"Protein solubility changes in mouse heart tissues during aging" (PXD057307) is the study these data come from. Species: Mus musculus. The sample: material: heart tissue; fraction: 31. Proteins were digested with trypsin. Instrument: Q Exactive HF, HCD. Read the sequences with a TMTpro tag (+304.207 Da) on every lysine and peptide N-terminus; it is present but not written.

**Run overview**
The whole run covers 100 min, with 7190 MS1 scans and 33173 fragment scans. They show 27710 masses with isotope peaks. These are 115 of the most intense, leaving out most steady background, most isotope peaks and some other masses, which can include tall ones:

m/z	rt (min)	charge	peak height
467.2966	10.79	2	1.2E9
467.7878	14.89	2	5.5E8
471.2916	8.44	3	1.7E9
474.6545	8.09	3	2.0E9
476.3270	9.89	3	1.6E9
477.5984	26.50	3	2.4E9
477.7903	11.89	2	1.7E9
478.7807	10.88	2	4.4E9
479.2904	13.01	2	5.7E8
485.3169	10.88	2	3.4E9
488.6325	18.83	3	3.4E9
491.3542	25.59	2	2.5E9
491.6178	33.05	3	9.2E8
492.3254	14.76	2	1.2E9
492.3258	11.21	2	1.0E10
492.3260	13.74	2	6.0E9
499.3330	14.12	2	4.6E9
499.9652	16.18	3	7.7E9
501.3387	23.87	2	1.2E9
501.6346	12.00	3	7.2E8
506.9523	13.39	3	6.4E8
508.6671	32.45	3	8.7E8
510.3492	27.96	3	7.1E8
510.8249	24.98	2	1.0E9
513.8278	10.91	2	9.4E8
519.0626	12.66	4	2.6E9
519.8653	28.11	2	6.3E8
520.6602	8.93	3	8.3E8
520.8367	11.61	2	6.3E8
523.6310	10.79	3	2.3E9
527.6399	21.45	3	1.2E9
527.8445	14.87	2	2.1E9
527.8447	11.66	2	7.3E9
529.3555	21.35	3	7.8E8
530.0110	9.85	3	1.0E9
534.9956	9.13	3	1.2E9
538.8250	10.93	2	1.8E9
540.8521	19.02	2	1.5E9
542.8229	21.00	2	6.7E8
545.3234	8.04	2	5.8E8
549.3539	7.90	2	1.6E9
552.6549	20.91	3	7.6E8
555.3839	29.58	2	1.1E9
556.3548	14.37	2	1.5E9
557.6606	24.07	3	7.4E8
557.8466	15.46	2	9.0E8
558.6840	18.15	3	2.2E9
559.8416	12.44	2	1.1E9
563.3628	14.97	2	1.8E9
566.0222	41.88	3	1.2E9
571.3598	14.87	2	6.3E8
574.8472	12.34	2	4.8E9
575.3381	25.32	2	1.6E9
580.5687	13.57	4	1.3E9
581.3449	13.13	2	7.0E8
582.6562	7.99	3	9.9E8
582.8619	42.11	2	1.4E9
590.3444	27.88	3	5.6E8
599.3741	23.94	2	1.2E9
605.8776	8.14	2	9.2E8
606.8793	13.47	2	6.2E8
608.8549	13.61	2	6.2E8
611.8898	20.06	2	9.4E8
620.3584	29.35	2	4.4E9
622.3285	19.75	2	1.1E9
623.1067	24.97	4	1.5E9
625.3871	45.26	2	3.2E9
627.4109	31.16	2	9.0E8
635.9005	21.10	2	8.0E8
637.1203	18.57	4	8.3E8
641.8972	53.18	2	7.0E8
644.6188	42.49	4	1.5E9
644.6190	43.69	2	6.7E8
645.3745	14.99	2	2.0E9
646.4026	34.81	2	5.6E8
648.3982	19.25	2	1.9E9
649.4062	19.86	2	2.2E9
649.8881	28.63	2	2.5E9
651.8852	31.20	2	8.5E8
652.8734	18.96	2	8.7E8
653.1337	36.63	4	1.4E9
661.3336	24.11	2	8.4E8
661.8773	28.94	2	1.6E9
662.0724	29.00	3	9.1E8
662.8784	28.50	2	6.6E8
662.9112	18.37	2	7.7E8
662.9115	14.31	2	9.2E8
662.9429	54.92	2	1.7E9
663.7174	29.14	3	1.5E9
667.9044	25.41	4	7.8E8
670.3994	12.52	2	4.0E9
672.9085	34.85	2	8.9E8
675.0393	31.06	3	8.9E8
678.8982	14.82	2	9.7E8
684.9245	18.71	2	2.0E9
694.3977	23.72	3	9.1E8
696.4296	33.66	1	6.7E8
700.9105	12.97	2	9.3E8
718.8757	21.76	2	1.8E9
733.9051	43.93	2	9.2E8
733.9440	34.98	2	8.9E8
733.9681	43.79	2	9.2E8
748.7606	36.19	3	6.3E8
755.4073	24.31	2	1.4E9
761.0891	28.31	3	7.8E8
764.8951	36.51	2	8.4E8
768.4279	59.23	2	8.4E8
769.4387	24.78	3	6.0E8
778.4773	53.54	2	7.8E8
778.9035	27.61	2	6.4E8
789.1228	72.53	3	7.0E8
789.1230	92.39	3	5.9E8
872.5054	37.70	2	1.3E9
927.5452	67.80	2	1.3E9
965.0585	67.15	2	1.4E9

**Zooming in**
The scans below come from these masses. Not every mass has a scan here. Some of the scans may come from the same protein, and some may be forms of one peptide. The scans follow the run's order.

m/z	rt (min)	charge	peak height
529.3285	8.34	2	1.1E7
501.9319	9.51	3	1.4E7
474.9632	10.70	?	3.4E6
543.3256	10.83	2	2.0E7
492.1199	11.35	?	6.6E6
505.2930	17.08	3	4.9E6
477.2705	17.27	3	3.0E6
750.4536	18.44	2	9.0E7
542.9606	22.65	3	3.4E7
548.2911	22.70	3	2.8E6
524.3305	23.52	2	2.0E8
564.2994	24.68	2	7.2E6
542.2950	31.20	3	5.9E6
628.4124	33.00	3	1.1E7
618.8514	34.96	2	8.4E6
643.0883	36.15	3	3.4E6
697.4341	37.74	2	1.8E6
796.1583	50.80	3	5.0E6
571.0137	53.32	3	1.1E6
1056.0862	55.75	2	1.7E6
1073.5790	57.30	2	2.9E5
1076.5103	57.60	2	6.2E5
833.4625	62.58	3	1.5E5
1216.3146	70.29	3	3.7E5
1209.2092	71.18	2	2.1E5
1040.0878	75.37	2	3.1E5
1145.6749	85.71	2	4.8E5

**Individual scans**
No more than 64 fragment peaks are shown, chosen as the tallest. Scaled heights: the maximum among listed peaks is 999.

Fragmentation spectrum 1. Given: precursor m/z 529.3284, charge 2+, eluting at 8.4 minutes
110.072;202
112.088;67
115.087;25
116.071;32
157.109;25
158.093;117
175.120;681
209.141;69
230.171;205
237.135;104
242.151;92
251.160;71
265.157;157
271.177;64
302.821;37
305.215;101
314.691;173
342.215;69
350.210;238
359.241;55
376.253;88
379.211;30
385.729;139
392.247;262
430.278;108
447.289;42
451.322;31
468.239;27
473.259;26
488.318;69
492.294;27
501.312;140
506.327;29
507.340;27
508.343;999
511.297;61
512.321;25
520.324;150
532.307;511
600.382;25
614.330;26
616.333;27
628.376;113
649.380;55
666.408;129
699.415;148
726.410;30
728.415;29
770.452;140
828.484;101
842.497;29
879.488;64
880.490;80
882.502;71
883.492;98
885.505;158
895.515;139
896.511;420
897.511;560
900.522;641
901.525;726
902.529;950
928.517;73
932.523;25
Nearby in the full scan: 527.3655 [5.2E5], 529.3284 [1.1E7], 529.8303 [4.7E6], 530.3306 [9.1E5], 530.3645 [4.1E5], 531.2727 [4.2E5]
Sequence: SHVAALR
Probability correct: 95%
Close rivals: -
From: Serine/threonine-protein kinase TNNI3K (Tnni3k, Q5GIG6)
Explained peaks:
y1+: 175.120
y3+: 359.241
y4+: 430.278
y6+: 666.408
b1+: 392.247
b3+: 628.376
b4+: 699.415
b4++: 350.210
b5+: 770.452
b5++: 385.729
y1-H2O+: 157.109
y1-NH3+: 158.093
y2-NH3+: 271.177
y3-NH3+: 342.215
y5-NH3+: 512.321
y6-NH3+: 649.380
b2-H2O+: 511.297
a2+: 501.312
a3+: 600.382
prec-H2O++: 520.324
internal-VAA: 242.151
internal-HVAA: 379.211
immonium H: 110.072
immonium R-NH3: 112.088
whole tag: 305.215

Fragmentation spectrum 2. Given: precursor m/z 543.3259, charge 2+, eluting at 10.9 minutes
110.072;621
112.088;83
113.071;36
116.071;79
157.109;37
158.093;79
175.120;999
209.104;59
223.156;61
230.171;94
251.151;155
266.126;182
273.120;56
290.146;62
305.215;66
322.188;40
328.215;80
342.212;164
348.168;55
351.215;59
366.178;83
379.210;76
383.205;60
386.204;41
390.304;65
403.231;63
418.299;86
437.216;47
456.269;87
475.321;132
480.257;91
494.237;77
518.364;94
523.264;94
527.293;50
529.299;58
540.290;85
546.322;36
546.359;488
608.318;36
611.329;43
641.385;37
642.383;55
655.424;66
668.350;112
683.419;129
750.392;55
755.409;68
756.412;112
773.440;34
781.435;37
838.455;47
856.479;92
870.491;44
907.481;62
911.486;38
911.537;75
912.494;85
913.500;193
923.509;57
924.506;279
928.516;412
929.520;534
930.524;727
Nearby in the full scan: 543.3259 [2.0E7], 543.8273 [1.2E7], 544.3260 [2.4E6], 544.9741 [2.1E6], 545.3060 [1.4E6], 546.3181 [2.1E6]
Sequence: LGAHLDR
Probability correct: 99%
Close rivals: -
From: Transmembrane protein 74 (Tmem74, Q8BQU7) (or a close relative)
Explained peaks:
y1+: 175.120
y2+: 290.146
y3+: 403.231
y4+: 540.290
y5+: 611.329
y6+: 668.350
b1+: 418.299
b2+: 475.321
b3+: 546.359
b4+: 683.419
b4++: 342.212
b6+: 911.537
b6++: 456.269
y1-H2O+: 157.109
y1-NH3+: 158.093
y2-NH3+: 273.120
y3-NH3+: 386.204
y4-NH3+: 523.264
a1+: 390.304
a3+: 518.364
a4+: 655.424
internal-AH: 209.104
internal-HL-CO: 223.156
internal-HL: 251.151
internal-GAH: 266.126
internal-AHL: 322.188
internal-HLD: 366.178
internal-GAHL: 379.210
internal-AHLD: 437.216
immonium H: 110.072
immonium R-NH3: 112.088
whole tag: 305.215

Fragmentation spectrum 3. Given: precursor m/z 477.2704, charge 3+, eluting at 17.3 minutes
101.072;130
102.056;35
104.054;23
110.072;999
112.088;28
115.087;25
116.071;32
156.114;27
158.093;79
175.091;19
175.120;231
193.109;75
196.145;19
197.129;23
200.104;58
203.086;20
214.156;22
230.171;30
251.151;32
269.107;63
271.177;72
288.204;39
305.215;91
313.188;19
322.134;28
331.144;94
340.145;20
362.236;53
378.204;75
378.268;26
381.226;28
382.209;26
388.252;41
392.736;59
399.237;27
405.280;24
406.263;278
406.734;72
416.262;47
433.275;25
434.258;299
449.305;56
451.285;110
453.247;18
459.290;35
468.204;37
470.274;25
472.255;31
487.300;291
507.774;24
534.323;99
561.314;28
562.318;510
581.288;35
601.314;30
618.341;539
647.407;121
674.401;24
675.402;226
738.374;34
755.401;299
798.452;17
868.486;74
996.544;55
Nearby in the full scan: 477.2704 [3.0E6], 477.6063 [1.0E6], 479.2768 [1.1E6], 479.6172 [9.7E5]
Sequence: EQLHMAQLR
Probability correct: 99%
Close rivals: -
From: Myosin XVIIIb (Myo18b, E9PV66)
Explained peaks:
y1+: 175.120
y2+: 288.204
y3+: 416.262
y4+: 487.300
y5+: 618.341
y6+: 755.401
y6++: 378.204
y7+: 868.486
y8+: 996.544
b1+: 434.258
b2+: 562.318
b3+: 675.402
b4++: 406.734
b5++: 472.255
b6++: 507.774
y1-NH3+: 158.093
y2-NH3+: 271.177
y3-NH3+: 399.237
y4-NH3+: 470.274
y5-NH3+: 601.314
y6-NH3+: 738.374
a1+: 406.263
a2+: 534.323
a3+: 647.407
internal-MA-CO: 175.091
internal-AQ: 200.104
internal-MA: 203.086
internal-LH: 251.151
internal-HM: 269.107
internal-AQL: 313.188
internal-MAQ: 331.144
internal-HMA: 340.145
internal-HMAQ: 468.204
immonium Q: 101.072
immonium E: 102.056
immonium M: 104.054
immonium H: 110.072
immonium R-NH3: 112.088
whole tag: 305.215

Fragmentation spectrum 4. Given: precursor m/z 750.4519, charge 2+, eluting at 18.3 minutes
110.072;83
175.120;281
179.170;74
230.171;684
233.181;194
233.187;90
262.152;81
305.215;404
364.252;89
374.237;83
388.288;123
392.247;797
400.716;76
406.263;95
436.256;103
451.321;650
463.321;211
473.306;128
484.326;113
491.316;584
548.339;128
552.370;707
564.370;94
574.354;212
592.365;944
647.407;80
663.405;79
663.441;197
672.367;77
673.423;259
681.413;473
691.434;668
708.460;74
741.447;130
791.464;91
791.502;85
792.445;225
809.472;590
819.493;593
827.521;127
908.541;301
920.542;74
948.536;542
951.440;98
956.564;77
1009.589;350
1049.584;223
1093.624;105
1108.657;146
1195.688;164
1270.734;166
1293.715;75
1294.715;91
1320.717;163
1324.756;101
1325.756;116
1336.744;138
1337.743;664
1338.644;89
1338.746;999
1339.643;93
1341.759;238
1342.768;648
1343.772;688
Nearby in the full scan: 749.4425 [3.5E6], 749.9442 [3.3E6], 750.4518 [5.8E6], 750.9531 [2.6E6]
Sequence: SVTVQETK
Probability correct: 99%
Close rivals: -
From: Kininogen-1 (Kng1, O08677)
Explained peaks:
y1+: 451.321
y2+: 552.370
y3+: 681.413
y4+: 809.472
y5+: 908.541
y6+: 1009.589
y7+: 1108.657
b1+: 392.247
b2+: 491.316
b3+: 592.365
b4+: 691.434
b5+: 819.493
b6+: 948.536
b7+: 1049.584
y3-H2O+: 663.405
y4-H2O+: 791.464
y4-NH3+: 792.445
b2-H2O+: 473.306
b3-H2O+: 574.354
b4-H2O+: 673.423
a1+: 364.252
a2+: 463.321
a3+: 564.370
a4+: 663.441
a5+: 791.502
a6+: 920.542
prec-H2O++: 741.447
whole tag: 305.215

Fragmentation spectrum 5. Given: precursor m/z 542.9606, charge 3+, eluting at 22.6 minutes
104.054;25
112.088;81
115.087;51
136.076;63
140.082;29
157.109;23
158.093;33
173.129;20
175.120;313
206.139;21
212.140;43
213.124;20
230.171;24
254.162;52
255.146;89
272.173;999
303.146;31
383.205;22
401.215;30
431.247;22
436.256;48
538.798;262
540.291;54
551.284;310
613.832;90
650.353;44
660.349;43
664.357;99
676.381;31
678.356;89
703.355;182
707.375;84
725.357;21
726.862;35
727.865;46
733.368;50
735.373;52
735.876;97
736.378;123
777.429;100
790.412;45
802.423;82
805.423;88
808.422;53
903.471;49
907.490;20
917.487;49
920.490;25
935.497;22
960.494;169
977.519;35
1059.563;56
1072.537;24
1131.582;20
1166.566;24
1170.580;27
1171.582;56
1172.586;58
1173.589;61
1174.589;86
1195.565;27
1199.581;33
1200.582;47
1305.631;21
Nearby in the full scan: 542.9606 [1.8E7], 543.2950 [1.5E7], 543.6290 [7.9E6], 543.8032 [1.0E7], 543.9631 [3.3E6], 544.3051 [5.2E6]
Sequence: MDVGTVYREPR
Probability correct: 99%
Close rivals: -
From: Dysferlin (Dysf, Q9ESD7)
Explained peaks:
y1+: 175.120
y2+: 272.173
y3+: 401.215
y7+: 920.490
y8+: 977.519
y9++: 538.798
b1+: 436.256
b2+: 551.284
b3+: 650.353
b4+: 707.375
b5+: 808.422
b6+: 907.490
b8++: 613.832
b9++: 678.356
y1-H2O+: 157.109
y1-NH3+: 158.093
y2-H2O+: 254.162
y2-NH3+: 255.146
y3-H2O+: 383.205
y4-NH3+: 540.291
y5-NH3+: 703.355
y6-NH3+: 802.423
y7-NH3+: 903.471
y8-NH3+: 960.494
y9-NH3+: 1059.563
y10-NH3+: 1174.589
b5-H2O+: 790.412
immonium M: 104.054
immonium R-NH3: 112.088
immonium Y: 136.076

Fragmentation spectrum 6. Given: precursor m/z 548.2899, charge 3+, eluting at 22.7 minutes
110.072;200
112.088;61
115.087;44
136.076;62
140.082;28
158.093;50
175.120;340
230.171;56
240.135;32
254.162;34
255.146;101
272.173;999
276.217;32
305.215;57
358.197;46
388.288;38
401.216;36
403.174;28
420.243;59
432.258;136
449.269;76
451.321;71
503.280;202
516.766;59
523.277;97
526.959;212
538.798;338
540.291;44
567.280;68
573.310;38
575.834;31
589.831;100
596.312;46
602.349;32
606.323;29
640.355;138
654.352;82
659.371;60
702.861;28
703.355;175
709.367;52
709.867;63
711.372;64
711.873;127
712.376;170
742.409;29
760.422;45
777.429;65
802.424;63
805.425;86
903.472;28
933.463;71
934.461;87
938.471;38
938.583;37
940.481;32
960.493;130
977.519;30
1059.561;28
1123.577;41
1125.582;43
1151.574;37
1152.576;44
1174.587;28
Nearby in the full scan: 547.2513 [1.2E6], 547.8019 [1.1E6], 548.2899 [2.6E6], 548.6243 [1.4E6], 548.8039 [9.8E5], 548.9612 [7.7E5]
Relative to scan 5, this peptide measures about 15.99 Da heavier. Shared peaks include that scan's y1+, y2+, y3+, y8+ and y9++. Shifted by that mass: scan 5's b2+ to 567.280.
Sequence: M(ox)DVGTVYREPR
Probability correct: 99%
Close rivals: -
From: Dysferlin (Dysf, Q9ESD7)
Explained peaks:
y1+: 175.120
y2+: 272.173
y3+: 401.216
y8+: 977.519
y9++: 538.798
y10++: 596.312
b2+: 567.280
y1-NH3+: 158.093
y2-H2O+: 254.162
y2-NH3+: 255.146
y4-NH3+: 540.291
y5-NH3+: 703.355
y6-NH3+: 802.424
y7-NH3+: 903.472
y8-NH3+: 960.493
y9-NH3+: 1059.561
y10-NH3+: 1174.587
b2-CH4SO+: 503.280
b3-CH4SO+: 602.349
b4-CH4SO+: 659.371
b5-CH4SO+: 760.422
prec-CH4SO+++: 526.959
immonium R-NH3: 112.088
immonium Y: 136.076
whole tag: 305.215

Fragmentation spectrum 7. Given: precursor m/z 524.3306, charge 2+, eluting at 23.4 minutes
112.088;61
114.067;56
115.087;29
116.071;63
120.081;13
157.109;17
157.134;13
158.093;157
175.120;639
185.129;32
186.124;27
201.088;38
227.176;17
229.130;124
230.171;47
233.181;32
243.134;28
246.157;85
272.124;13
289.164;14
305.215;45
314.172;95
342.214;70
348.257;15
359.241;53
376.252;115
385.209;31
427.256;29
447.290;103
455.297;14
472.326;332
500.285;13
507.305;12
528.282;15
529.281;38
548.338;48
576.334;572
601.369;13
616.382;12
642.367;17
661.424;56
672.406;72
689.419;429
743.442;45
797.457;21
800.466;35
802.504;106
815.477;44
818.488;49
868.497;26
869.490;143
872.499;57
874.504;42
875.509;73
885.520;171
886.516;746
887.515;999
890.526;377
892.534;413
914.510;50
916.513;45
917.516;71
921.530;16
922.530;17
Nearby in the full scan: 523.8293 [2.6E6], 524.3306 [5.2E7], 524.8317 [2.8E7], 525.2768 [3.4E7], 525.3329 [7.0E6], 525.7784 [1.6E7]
Sequence: AAEILAR
Probability correct: 95%
Close rivals: -
From: Sodium/potassium-transporting ATPase subunit alpha-1 (Atp1a1, Q8VDN2) (or a close relative)
Explained peaks:
y1+: 175.120
y2+: 246.157
y3+: 359.241
y4+: 472.326
y5+: 601.369
y6+: 672.406
b1+: 376.252
b2+: 447.290
b3+: 576.334
b4+: 689.419
b5+: 802.504
y1-H2O+: 157.109
y1-NH3+: 158.093
y2-NH3+: 229.130
y3-NH3+: 342.214
y4-NH3+: 455.297
a1+: 348.257
a3+: 548.338
a4+: 661.424
internal-LA-CO: 157.134
internal-LA: 185.129
internal-AE: 201.088
internal-IL: 227.176
internal-EI: 243.134
internal-AEI: 314.172
internal-AEIL: 427.256
immonium R-NH3: 112.088
whole tag: 305.215

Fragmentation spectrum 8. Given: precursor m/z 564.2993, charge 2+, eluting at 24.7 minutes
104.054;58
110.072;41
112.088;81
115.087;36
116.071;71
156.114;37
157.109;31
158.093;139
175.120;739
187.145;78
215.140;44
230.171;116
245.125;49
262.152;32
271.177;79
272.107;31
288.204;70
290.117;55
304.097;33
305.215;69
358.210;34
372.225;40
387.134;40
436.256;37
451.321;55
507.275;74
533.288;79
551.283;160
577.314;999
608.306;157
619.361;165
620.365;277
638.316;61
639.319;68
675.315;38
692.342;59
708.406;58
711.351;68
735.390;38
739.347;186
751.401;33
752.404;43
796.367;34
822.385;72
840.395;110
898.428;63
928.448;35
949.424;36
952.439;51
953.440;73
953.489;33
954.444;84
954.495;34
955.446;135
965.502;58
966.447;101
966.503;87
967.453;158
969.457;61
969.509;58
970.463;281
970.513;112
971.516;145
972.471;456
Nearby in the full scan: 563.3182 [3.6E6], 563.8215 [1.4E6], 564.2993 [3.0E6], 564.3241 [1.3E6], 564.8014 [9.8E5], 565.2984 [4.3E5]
Sequence: MDGMTIR
Probability correct: 99%
Close rivals: -
From: Spliceosome associated factor 3, U4/U6 recycling protein (Sart3, Q9JLI8)
Explained peaks:
y1+: 175.120
y2+: 288.204
y5+: 577.314
y6+: 692.342
b1+: 436.256
b2+: 551.283
b3+: 608.306
b4+: 739.347
b5+: 840.395
y1-H2O+: 157.109
y1-NH3+: 158.093
y2-NH3+: 271.177
y3-NH3+: 372.225
y6-NH3+: 675.315
b5-H2O+: 822.385
a4+: 711.351
internal-TI-CO: 187.145
internal-TI: 215.140
internal-GMT-H2O: 272.107
internal-GMT: 290.117
internal-DGM: 304.097
immonium M: 104.054
immonium R-NH3: 112.088
whole tag: 305.215

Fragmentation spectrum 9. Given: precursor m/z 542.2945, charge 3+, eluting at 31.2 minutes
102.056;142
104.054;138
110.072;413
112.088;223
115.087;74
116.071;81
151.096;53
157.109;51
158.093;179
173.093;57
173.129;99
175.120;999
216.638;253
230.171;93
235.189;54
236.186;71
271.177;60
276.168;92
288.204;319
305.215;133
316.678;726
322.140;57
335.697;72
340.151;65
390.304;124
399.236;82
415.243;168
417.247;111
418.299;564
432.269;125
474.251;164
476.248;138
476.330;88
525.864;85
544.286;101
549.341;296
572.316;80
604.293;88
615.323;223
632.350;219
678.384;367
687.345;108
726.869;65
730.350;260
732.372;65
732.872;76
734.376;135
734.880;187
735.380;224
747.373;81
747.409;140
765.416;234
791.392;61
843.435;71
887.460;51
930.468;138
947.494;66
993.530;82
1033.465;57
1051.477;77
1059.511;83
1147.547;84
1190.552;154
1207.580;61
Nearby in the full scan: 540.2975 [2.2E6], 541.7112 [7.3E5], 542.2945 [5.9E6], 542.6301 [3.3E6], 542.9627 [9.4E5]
Sequence: LMESLDAETRR
Probability correct: 99%
Close rivals: -
From: Mitochondrial intermediate peptidase (Mipep, A6H611)
Explained peaks:
y1+: 175.120
y3+: 432.269
y3++: 216.638
y5+: 632.350
y5++: 316.678
y6+: 747.373
y8+: 947.494
y8++: 474.251
y10+: 1207.580
y10++: 604.293
b1+: 418.299
b2+: 549.341
b3+: 678.384
b4+: 765.416
b6+: 993.530
y1-H2O+: 157.109
y1-NH3+: 158.093
y3-NH3+: 415.243
y4-NH3+: 544.286
y5-NH3+: 615.323
y6-NH3+: 730.350
y7-NH3+: 843.435
y8-NH3+: 930.468
y9-NH3+: 1059.511
y10-NH3+: 1190.552
b4-H2O+: 747.409
a1+: 390.304
immonium E: 102.056
immonium M: 104.054
immonium R-NH3: 112.088
whole tag: 305.215

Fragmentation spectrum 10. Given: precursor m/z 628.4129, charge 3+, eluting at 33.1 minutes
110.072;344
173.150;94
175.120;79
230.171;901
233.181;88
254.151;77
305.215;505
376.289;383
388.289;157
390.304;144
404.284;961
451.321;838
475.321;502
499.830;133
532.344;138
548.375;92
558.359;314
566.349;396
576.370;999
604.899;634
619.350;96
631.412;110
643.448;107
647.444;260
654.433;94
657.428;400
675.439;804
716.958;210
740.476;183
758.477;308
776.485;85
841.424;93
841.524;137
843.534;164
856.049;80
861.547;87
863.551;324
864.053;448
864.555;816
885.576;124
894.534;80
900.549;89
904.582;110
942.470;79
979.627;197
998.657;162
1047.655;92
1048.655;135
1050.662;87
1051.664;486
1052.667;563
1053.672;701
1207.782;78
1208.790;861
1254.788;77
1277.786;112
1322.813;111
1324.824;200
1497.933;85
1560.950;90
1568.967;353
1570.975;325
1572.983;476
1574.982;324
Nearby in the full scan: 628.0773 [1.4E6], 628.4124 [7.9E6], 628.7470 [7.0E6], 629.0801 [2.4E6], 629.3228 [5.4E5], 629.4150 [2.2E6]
Sequence: VATVPIKDK
Probability correct: 99%
Close rivals: -
From: Microtubule-associated protein 4 (Map4, P27546)
Explained peaks:
y1+: 451.321
y2+: 566.349
y3+: 998.657
y3++: 499.830
y5+: 1208.790
y5++: 604.899
y6++: 654.433
y8++: 740.476
b1+: 404.284
b2+: 475.321
b3+: 576.370
b4+: 675.439
b6+: 885.576
b8++: 716.958
b3-H2O+: 558.359
b4-H2O+: 657.428
a1+: 376.289
a3+: 548.375
a4+: 647.444
internal-PIK: 643.448
internal-PIKD: 758.477
whole tag: 305.215

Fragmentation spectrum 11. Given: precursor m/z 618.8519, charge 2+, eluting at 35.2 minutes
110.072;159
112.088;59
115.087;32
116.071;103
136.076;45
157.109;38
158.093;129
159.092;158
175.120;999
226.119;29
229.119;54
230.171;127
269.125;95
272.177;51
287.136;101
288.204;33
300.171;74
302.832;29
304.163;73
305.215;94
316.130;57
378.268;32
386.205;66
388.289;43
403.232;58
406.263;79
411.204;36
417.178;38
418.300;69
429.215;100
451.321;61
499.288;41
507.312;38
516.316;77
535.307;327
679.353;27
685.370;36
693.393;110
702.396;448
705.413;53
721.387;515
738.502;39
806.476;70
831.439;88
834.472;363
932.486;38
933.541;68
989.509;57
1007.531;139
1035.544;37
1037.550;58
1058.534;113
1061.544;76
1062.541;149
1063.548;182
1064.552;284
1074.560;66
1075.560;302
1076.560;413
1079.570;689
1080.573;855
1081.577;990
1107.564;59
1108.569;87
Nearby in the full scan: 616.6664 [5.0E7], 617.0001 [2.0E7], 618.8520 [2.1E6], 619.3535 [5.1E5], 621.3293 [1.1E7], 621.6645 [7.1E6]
Sequence: TEWLVER
Probability correct: 99%
Close rivals: -
From: Mitochondrial intermediate peptidase (Mipep, A6H611)
Explained peaks:
y1+: 175.120
y2+: 304.163
y3+: 403.232
y4+: 516.316
y5+: 702.396
y6+: 831.439
b1+: 406.263
b2+: 535.307
b3+: 721.387
b4+: 834.472
b5+: 933.541
y1-H2O+: 157.109
y1-NH3+: 158.093
y2-NH3+: 287.136
y3-NH3+: 386.205
y4-NH3+: 499.288
y5-NH3+: 685.370
a1+: 378.268
a2+: 507.312
a3+: 693.393
a4+: 806.476
internal-EWL-H2O: 411.204
internal-EWL: 429.215
immonium R-NH3: 112.088
immonium W: 159.092
whole tag: 305.215

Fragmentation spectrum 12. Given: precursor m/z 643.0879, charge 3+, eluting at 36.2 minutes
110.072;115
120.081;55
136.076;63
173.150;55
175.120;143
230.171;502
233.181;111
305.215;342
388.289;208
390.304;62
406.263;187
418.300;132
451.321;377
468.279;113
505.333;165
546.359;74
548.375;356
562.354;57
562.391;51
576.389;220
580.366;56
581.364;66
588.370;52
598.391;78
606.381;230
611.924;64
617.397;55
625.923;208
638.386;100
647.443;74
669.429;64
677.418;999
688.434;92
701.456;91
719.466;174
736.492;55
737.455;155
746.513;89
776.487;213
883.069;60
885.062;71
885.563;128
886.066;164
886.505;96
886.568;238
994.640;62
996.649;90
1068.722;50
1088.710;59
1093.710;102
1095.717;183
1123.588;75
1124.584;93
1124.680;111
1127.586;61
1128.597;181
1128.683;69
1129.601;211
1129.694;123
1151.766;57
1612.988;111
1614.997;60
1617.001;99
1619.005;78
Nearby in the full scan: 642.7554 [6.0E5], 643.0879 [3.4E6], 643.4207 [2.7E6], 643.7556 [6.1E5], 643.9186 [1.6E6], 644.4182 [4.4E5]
Sequence: TVTIKVPEK
Probability correct: 99%
Close rivals: -
From: Aldehyde dehydrogenase X, mitochondrial (Aldh1b1, Q9CZS1)
Explained peaks:
y1+: 451.321
y2+: 580.366
y3+: 677.418
y4+: 776.487
b1+: 406.263
b2+: 505.333
b3+: 606.381
b4+: 719.466
b5+: 1151.766
b5++: 576.389
b6++: 625.923
y2-H2O+: 562.354
b3-H2O+: 588.370
b4-H2O+: 701.456
internal-TIK: 647.443
internal-VTIK: 746.513
whole tag: 305.215

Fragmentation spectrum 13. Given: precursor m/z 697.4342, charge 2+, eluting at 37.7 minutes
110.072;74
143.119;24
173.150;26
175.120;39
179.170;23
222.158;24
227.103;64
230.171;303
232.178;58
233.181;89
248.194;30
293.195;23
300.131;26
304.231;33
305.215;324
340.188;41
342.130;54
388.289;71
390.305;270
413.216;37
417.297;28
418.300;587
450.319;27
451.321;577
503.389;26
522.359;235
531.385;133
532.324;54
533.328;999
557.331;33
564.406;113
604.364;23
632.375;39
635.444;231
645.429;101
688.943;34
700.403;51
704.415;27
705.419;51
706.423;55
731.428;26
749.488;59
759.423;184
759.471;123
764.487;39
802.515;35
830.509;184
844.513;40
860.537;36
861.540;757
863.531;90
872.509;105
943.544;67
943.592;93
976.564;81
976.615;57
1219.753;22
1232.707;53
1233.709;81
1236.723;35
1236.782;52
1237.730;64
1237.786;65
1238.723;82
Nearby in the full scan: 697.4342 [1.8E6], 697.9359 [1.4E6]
Sequence: LDPELAK
Probability correct: 99%
Close rivals: -
From: Myosin XVIIIb (Myo18b, E9PV66)
Explained peaks:
y1+: 451.321
y2+: 522.359
y3+: 635.444
y4+: 764.487
y5+: 861.540
y6+: 976.564
b1+: 418.300
b2+: 533.328
b4+: 759.423
b5+: 872.509
b6+: 943.544
y5-NH3+: 844.513
a1+: 390.305
a4+: 731.428
internal-PE: 227.103
internal-PEL: 340.188
internal-DPE: 342.130
whole tag: 305.215
Further peaks fit a co-eluting peptide: LINNAIK/2 at m/z 697.46, with b2+ 531.385, y2+ 564.406, b3+ 645.429, y4+ 749.488, b4+ 759.471, b5+ 830.509, y5+ 863.531, b6+ 943.592, y6+ 976.615

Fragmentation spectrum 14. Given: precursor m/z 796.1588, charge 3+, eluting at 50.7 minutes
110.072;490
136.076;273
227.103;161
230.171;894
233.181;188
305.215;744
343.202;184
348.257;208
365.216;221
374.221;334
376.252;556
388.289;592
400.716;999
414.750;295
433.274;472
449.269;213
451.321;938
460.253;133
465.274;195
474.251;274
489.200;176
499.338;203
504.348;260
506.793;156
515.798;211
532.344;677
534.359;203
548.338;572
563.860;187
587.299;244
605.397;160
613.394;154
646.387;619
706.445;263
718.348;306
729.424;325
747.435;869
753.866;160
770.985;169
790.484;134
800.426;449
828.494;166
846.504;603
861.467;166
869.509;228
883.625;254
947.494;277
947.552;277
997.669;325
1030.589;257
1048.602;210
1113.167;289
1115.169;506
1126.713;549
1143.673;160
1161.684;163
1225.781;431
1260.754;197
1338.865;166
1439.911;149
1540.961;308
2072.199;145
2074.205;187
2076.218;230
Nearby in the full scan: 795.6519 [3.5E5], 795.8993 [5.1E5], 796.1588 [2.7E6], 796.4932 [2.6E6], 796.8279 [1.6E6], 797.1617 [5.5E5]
Sequence: AGVNTVTTLVENKK
Probability correct: 99%
Close rivals: -
From: Large ribosomal subunit protein eL8 (Rpl7a, P12970)
Explained peaks:
y1+: 451.321
y2+: 883.625
y3+: 997.669
y3++: 499.338
y4+: 1126.713
y4++: 563.860
y5+: 1225.781
y5++: 613.394
y6+: 1338.865
y7+: 1439.911
y8+: 1540.961
y8++: 770.985
b1+: 376.252
b2+: 433.274
b3+: 532.344
b4+: 646.387
b5+: 747.435
b6+: 846.504
b7+: 947.552
b8+: 1048.602
b9+: 1161.684
b10+: 1260.754
b5-H2O+: 729.424
b6-H2O+: 828.494
b8-H2O+: 1030.589
b9-H2O+: 1143.673
a1+: 348.257
a3+: 504.348
prec-NH3+++: 790.484
whole tag: 305.215

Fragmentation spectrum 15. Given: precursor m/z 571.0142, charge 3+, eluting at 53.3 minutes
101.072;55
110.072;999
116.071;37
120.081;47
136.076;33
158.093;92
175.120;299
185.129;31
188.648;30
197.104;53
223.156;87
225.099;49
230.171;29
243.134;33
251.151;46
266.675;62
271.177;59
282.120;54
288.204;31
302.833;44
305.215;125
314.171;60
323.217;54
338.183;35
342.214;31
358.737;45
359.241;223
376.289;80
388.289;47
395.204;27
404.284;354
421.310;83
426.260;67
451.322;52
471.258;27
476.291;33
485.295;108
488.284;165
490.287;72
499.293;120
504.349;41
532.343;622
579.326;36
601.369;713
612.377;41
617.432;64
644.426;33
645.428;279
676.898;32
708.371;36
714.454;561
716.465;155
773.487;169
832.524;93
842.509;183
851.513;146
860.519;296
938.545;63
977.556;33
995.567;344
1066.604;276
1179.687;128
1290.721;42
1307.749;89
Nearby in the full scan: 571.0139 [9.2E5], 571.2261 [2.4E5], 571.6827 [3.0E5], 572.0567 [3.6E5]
Sequence: VQLAGSHILEALR
Probability correct: 99%
Close rivals: -
From: Myosin XVIIIb (Myo18b, E9PV66)
Explained peaks:
y1+: 175.120
y2+: 288.204
y3+: 359.241
y4+: 488.284
y5+: 601.369
y6+: 714.454
y7+: 851.513
y7++: 426.260
y8+: 938.545
y9+: 995.567
y10+: 1066.604
y11+: 1179.687
y12+: 1307.749
b1+: 404.284
b2+: 532.343
b3+: 645.428
b4+: 716.465
b5+: 773.487
b6+: 860.519
b7++: 499.293
b9++: 612.377
b10++: 676.898
y1-NH3+: 158.093
y2-NH3+: 271.177
y3-NH3+: 342.214
y4-NH3+: 471.258
y9-H2O+: 977.556
y12-NH3+: 1290.721
b6-H2O+: 842.509
b7-H2O++: 490.287
a1+: 376.289
a2+: 504.349
a3+: 617.432
a6+: 832.524
internal-LA: 185.129
internal-SH-CO: 197.104
internal-HI-CO: 223.156
internal-SH: 225.099
internal-LE: 243.134
internal-HI: 251.151
internal-GSH: 282.120
internal-LEA: 314.171
internal-SHI: 338.183
internal-GSHI: 395.204
immonium Q: 101.072
immonium H: 110.072
whole tag: 305.215

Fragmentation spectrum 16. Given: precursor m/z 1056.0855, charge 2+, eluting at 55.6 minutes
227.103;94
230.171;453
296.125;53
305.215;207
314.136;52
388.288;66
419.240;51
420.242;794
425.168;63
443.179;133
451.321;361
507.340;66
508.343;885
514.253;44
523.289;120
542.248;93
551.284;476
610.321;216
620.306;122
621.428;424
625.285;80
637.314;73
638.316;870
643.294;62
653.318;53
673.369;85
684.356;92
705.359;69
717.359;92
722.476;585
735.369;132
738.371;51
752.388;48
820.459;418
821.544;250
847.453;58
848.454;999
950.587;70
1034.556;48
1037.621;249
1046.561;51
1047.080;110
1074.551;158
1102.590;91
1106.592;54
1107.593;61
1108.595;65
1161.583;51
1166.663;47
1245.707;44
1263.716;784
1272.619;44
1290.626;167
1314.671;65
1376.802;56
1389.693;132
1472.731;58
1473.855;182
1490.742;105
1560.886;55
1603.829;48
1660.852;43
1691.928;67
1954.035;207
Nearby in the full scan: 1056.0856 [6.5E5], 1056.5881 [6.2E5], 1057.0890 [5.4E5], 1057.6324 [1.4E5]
Sequence: DMSPLPESEVTLGK
Probability correct: 99%
Close rivals: -
From: Microtubule-associated protein 4 (Map4, P27546)
Explained peaks:
y1+: 451.321
y2+: 508.343
y3+: 621.428
y4+: 722.476
y5+: 821.544
y6+: 950.587
y7+: 1037.621
y8+: 1166.663
y9+: 1263.716
y10+: 1376.802
y11+: 1473.855
y12+: 1560.886
y13+: 1691.928
b1+: 420.242
b2+: 551.284
b3+: 638.316
b4+: 735.369
b5+: 848.454
b7+: 1074.551
b8+: 1161.583
b9+: 1290.626
b10+: 1389.693
b11+: 1490.742
b12+: 1603.829
b13+: 1660.852
y9-H2O+: 1245.707
b3-H2O+: 620.306
b4-H2O+: 717.359
b9-H2O+: 1272.619
b11-H2O+: 1472.731
a2+: 523.289
a3+: 610.321
a5+: 820.459
a7+: 1046.561
prec-H2O++: 1047.080
internal-PE: 227.103
internal-PES-H2O: 296.125
internal-PES: 314.136
internal-PESE: 443.179
internal-PESEV: 542.248
internal-PESEVT: 643.294
internal-PLPESE: 653.318
whole tag: 305.215

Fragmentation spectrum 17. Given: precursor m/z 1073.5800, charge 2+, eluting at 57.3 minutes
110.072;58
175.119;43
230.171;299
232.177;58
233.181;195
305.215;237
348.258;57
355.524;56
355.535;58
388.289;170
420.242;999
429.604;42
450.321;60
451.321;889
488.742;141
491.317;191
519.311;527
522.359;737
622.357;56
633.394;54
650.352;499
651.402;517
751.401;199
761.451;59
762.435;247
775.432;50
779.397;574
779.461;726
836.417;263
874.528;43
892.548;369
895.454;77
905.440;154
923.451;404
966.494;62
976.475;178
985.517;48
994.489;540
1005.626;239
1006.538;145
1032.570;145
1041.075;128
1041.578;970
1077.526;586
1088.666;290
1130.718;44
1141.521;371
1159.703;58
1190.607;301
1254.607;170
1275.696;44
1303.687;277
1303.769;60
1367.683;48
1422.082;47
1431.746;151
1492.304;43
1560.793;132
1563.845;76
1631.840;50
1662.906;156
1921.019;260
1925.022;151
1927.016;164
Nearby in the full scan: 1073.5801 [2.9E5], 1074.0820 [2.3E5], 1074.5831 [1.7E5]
Sequence: DVMEGSAM(ox)LIQEAK
Probability correct: 99%
Close rivals: -
From: Talin-2 (Tln2, Q71LX4)
Explained peaks:
y1+: 451.321
y2+: 522.359
y3+: 651.402
y4+: 779.461
y5+: 892.548
y6+: 1005.626
b1+: 420.242
b2+: 519.311
b3+: 650.352
b4+: 779.397
b5+: 836.417
b6+: 923.451
b7+: 994.489
b8+: 1141.521
b9+: 1254.607
b10+: 1367.683
y3-H2O+: 633.394
y4-H2O+: 761.451
y4-NH3+: 762.435
y5-H2O+: 874.528
y7-CH4SO+: 1088.666
y8-CH4SO+: 1159.703
y12-CH4SO+: 1563.845
y13-CH4SO+: 1662.906
b6-H2O+: 905.440
b7-H2O+: 976.475
b8-CH4SO+: 1077.526
b9-CH4SO+: 1190.607
b10-CH4SO+: 1303.687
b11-CH4SO+: 1431.746
b12-CH4SO+: 1560.793
b13-CH4SO+: 1631.840
a2+: 491.317
a3+: 622.357
a4+: 751.401
a6+: 895.454
a7+: 966.494
prec-CH4SO++: 1041.578
whole tag: 305.215

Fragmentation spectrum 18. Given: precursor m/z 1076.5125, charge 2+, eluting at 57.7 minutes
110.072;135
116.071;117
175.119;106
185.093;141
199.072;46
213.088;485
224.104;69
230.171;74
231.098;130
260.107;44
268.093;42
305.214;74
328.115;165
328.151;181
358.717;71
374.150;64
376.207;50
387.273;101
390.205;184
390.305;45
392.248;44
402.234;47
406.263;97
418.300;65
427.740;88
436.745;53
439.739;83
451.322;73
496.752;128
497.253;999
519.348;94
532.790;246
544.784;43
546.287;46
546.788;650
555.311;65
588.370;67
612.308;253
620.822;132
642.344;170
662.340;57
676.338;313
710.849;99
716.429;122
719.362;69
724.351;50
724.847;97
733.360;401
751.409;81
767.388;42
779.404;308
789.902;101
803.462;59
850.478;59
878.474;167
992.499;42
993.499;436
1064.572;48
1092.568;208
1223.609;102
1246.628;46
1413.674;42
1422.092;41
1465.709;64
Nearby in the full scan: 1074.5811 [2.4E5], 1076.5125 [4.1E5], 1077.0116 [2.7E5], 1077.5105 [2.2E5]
Sequence: SYSHVDVMQNIMDPDP
Probability correct: 99%
Close rivals: -
From: Malonyl-CoA-acyl carrier protein transacylase, mitochondrial (Mcat, Q8R3F5)
Explained peaks:
y1+: 116.071
y2+: 231.098
y3+: 328.151
b1+: 392.248
b2+: 555.311
b3+: 642.344
b4+: 779.404
b5+: 878.474
b6+: 993.499
b7+: 1092.568
b8+: 1223.609
b8++: 612.308
b9++: 676.338
b10+: 1465.709
b10++: 733.360
b11++: 789.902
y2-H2O+: 213.088
b10-H2O++: 724.351
b10-NH3++: 724.847
a4+: 751.409
a5+: 850.478
a7+: 1064.572
internal-MQ: 260.107
internal-DPD: 328.115
internal-MQN: 374.150
immonium H: 110.072
whole tag: 305.214

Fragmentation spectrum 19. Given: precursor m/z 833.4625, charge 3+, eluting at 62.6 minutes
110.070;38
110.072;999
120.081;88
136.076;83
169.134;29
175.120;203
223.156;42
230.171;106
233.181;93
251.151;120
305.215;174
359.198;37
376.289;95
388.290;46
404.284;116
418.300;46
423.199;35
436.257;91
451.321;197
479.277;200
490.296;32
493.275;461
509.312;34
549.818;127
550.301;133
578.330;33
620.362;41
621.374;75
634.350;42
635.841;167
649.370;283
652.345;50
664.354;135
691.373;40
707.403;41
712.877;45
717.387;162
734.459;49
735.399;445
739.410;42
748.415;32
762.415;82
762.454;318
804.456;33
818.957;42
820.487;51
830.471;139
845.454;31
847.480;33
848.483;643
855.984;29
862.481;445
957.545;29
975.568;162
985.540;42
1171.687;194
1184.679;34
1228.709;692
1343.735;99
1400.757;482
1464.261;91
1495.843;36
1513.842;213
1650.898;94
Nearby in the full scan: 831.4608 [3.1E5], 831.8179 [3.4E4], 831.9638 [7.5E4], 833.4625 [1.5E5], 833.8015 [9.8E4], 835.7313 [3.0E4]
Sequence: GQGSTLHLGDGPVLPIFQTTR
Probability correct: 99%
Close rivals: -
From: Myosin XVIIIb (Myo18b, E9PV66)
Explained peaks:
y1+: 175.120
y5+: 652.345
y7+: 862.481
y8+: 975.568
y10+: 1171.687
y11+: 1228.709
y12+: 1343.735
y13+: 1400.757
y14+: 1513.842
y15+: 1650.898
b2+: 490.296
b4+: 634.350
b5+: 735.399
b6+: 848.483
b7+: 985.540
b7++: 493.275
b8++: 549.818
b9++: 578.330
b10++: 635.841
b11++: 664.354
b12++: 712.877
b13++: 762.415
b14++: 818.957
y7-NH3+: 845.454
y8-H2O++: 479.277
y14-H2O+: 1495.843
y14-H2O++: 748.415
b5-H2O+: 717.387
b6-H2O+: 830.471
a5+: 707.403
a6+: 820.487
a7+: 957.545
internal-LH-CO: 223.156
internal-LH: 251.151
internal-HLGD: 423.199
immonium H: 110.072
immonium F: 120.081
whole tag: 305.215

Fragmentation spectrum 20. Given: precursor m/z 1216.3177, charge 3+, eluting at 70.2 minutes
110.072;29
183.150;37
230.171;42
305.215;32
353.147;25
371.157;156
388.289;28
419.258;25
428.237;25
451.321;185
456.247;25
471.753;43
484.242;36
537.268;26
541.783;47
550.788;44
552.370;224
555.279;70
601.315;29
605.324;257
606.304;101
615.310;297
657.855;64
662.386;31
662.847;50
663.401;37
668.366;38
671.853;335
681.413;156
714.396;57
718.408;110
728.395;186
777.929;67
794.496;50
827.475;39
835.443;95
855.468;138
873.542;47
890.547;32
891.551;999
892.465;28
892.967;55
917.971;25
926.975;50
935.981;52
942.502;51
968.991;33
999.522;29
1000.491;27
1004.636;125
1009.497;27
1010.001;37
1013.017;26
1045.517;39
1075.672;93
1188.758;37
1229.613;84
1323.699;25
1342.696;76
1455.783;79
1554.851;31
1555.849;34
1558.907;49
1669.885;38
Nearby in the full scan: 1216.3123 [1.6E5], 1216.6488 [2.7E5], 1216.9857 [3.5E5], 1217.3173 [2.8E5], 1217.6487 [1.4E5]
Sequence: NADLHSGTELIVDNSM(ox)APASDLALPLETK
Probability correct: 99%
Close rivals: -
From: Microtubule-associated protein 4 (Map4, P27546)
Explained peaks:
y1+: 451.321
y2+: 552.370
y3+: 681.413
y4+: 794.496
y5+: 891.551
y6+: 1004.636
y7+: 1075.672
y8+: 1188.758
y12+: 1558.907
b1+: 419.258
b3+: 605.324
b4+: 718.408
b5+: 855.468
b5++: 428.237
b6+: 942.502
b6++: 471.753
b7+: 999.522
b8++: 550.788
b9+: 1229.613
b9++: 615.310
b10+: 1342.696
b10++: 671.853
b11+: 1455.783
b11++: 728.395
b12+: 1554.851
b12++: 777.929
b13+: 1669.885
b13++: 835.443
b14++: 892.465
b15++: 935.981
b16++: 1009.497
y3-H2O+: 663.401
y5-H2O+: 873.542
b8-H2O++: 541.783
b9-H2O++: 606.304
b10-H2O++: 662.847
b15-H2O++: 926.975
b16-H2O++: 1000.491
a5+: 827.475
internal-PASD: 371.157
internal-PASDL: 484.242
internal-PASDLA: 555.279
immonium H: 110.072
whole tag: 305.215
b14++ 13C: 892.967
b16++ 13C: 1010.001
b12+ 13C: 1555.849

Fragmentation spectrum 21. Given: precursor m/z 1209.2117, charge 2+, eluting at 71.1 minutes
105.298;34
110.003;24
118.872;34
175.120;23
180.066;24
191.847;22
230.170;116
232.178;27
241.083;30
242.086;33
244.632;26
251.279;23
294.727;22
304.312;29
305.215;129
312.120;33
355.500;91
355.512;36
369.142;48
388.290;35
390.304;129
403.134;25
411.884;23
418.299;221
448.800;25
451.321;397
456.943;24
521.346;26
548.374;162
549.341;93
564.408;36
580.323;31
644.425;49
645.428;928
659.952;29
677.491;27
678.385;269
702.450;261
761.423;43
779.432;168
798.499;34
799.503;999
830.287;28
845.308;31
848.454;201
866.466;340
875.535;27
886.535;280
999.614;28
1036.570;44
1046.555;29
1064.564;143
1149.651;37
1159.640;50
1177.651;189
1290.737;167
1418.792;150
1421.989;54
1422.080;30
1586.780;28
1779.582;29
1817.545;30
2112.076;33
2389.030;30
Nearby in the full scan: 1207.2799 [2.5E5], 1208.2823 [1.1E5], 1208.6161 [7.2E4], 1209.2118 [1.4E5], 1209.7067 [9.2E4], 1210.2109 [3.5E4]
Sequence: IMETSPTLLQISPGPPK
Probability correct: 99%
Close rivals: -
From: Rab11 family-interacting protein 5 (Rab11fip5, Q8R361)
Explained peaks:
y1+: 451.321
y2+: 548.374
y3+: 645.428
y4+: 702.450
y5+: 799.503
y6+: 886.535
y7+: 999.614
b1+: 418.299
b2+: 549.341
b3+: 678.385
b4+: 779.432
b5+: 866.466
b7+: 1064.564
b8+: 1177.651
b9+: 1290.737
b10+: 1418.792
b4-H2O+: 761.423
b5-H2O+: 848.454
b7-H2O+: 1046.555
b8-H2O+: 1159.640
a1+: 390.304
a2+: 521.346
a7+: 1036.570
a8+: 1149.651
whole tag: 305.215

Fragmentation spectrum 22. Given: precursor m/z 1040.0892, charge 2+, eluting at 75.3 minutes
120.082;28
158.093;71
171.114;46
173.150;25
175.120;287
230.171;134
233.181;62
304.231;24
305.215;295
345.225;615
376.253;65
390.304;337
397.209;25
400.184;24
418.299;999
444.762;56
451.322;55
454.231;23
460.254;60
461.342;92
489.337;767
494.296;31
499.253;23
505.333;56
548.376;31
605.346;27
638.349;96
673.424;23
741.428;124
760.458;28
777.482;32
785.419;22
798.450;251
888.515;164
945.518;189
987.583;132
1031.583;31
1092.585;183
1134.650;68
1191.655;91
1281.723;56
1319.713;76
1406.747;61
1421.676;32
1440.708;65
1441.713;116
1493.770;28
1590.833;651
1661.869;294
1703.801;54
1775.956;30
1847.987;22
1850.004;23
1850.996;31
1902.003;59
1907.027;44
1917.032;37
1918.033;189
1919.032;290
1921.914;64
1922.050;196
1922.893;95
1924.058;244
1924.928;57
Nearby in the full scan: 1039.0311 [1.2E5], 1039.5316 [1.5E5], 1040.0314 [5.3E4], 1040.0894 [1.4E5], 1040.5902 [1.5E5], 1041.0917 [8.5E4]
Sequence: LAPSSQVFFGPALDAVR
Probability correct: 99%
Close rivals: -
From: Endothelial cell-selective adhesion molecule (Esam, Q925F2)
Explained peaks:
y1+: 175.120
y3+: 345.225
y4+: 460.254
y7+: 741.428
y8+: 798.450
y9+: 945.518
y10+: 1092.585
y11+: 1191.655
y12+: 1319.713
y13+: 1406.747
y14+: 1493.770
y15+: 1590.833
y16+: 1661.869
b1+: 418.299
b2+: 489.337
b4+: 673.424
b5+: 760.458
b6+: 888.515
b7+: 987.583
b8+: 1134.650
b9+: 1281.723
y1-NH3+: 158.093
a1+: 390.304
a2+: 461.342
internal-AV: 171.114
internal-PALD: 397.209
internal-PSSQ: 400.184
internal-PSSQV: 499.253
immonium F: 120.082
whole tag: 305.215

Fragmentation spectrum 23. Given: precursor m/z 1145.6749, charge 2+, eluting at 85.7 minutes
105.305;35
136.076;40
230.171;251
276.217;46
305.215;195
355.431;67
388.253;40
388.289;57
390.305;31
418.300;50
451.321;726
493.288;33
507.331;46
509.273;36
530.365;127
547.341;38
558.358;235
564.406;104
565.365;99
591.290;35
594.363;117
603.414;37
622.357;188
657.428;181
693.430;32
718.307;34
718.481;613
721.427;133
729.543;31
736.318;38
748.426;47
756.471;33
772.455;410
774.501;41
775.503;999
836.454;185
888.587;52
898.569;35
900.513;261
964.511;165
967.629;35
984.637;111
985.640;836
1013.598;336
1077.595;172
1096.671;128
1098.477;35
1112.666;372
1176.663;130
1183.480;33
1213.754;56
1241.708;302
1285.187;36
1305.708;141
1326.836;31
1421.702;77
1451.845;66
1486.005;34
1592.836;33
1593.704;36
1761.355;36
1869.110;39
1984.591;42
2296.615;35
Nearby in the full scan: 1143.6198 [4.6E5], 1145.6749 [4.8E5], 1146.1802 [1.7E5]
Sequence: M(ox)GLVDQLVEPLGPGIK
Probability correct: 99%
Close rivals: -
From: Trifunctional enzyme subunit alpha, mitochondrial (Hadha, Q8BMS1)
Explained peaks:
y1+: 451.321
y2+: 564.406
y4+: 718.481
y5+: 775.503
y6+: 888.587
y7+: 985.640
y9+: 1213.754
y10+: 1326.836
b2+: 509.273
b3+: 622.357
b4+: 721.427
b5+: 836.454
b6+: 964.511
b7+: 1077.595
b8+: 1176.663
b9+: 1305.708
y3-H2O+: 603.414
y8-H2O+: 1096.671
b3-CH4SO+: 558.358
b4-CH4SO+: 657.428
b5-CH4SO+: 772.455
b6-CH4SO+: 900.513
b7-CH4SO+: 1013.598
b8-CH4SO+: 1112.666
b9-CH4SO+: 1241.708
b11-CH4SO+: 1451.845
a3+: 594.363
a4+: 693.430
whole tag: 305.215

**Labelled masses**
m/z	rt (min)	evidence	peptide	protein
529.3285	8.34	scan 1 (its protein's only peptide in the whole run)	SHVAALR	Tnni3k (rests on one peptide)
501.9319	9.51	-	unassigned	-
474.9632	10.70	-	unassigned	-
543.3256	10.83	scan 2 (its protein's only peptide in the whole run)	LGAHLDR	Tmem74 (or a close relative) (rests on one peptide)
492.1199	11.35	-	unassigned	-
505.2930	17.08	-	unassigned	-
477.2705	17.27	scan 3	EQLHMAQLR	Myo18b
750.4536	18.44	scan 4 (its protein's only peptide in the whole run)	SVTVQETK	Kng1 (rests on one peptide)
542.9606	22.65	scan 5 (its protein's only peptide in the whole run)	MDVGTVYREPR	Dysf (rests on one peptide)
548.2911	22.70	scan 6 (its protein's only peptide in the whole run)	M(ox)DVGTVYREPR	Dysf (rests on one peptide)
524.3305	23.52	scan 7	AAEILAR	Atp1a1 (or a close relative)
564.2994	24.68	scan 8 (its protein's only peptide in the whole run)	MDGMTIR	Sart3 (rests on one peptide)
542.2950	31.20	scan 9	LMESLDAETRR	Mipep
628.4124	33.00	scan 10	VATVPIKDK	Map4
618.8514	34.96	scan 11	TEWLVER	Mipep
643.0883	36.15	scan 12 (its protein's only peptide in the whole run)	TVTIKVPEK	Aldh1b1 (rests on one peptide)
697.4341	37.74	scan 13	LDPELAK	Myo18b
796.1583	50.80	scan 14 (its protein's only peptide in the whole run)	AGVNTVTTLVENKK	Rpl7a (rests on one peptide)
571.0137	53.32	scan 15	VQLAGSHILEALR	Myo18b
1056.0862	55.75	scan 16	DMSPLPESEVTLGK	Map4
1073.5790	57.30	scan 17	DVMEGSAM(ox)LIQEAK	Tln2
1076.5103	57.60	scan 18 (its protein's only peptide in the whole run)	SYSHVDVMQNIMDPDP	Mcat (rests on one peptide)
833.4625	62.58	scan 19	GQGSTLHLGDGPVLPIFQTTR	Myo18b
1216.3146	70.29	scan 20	NADLHSGTELIVDNSM(ox)APASDLALPLETK	Map4
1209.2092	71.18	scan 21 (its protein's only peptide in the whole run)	IMETSPTLLQISPGPPK	Rab11fip5 (rests on one peptide)
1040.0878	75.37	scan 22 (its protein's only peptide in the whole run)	LAPSSQVFFGPALDAVR	Esam (rests on one peptide)
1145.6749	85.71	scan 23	M(ox)GLVDQLVEPLGPGIK	Hadha

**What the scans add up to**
- Scans 3, 13, 15 and 19: 4 peptides of Myosin XVIIIb (Myo18b, E9PV66). These scans cover residues 159-165, 1282-1294, 1983-1991 and 2305-2325 of its 2605 residues.
- Scans 9 and 11: 2 peptides of Mitochondrial intermediate peptidase (Mipep, A6H611). These scans cover residues 86-92 and 169-179 of its 711 residues.
- Scans 10, 16 and 20: 3 peptides of Microtubule-associated protein 4 (Map4, P27546). These scans cover residues 473-486 and 529-566 of its 1125 residues.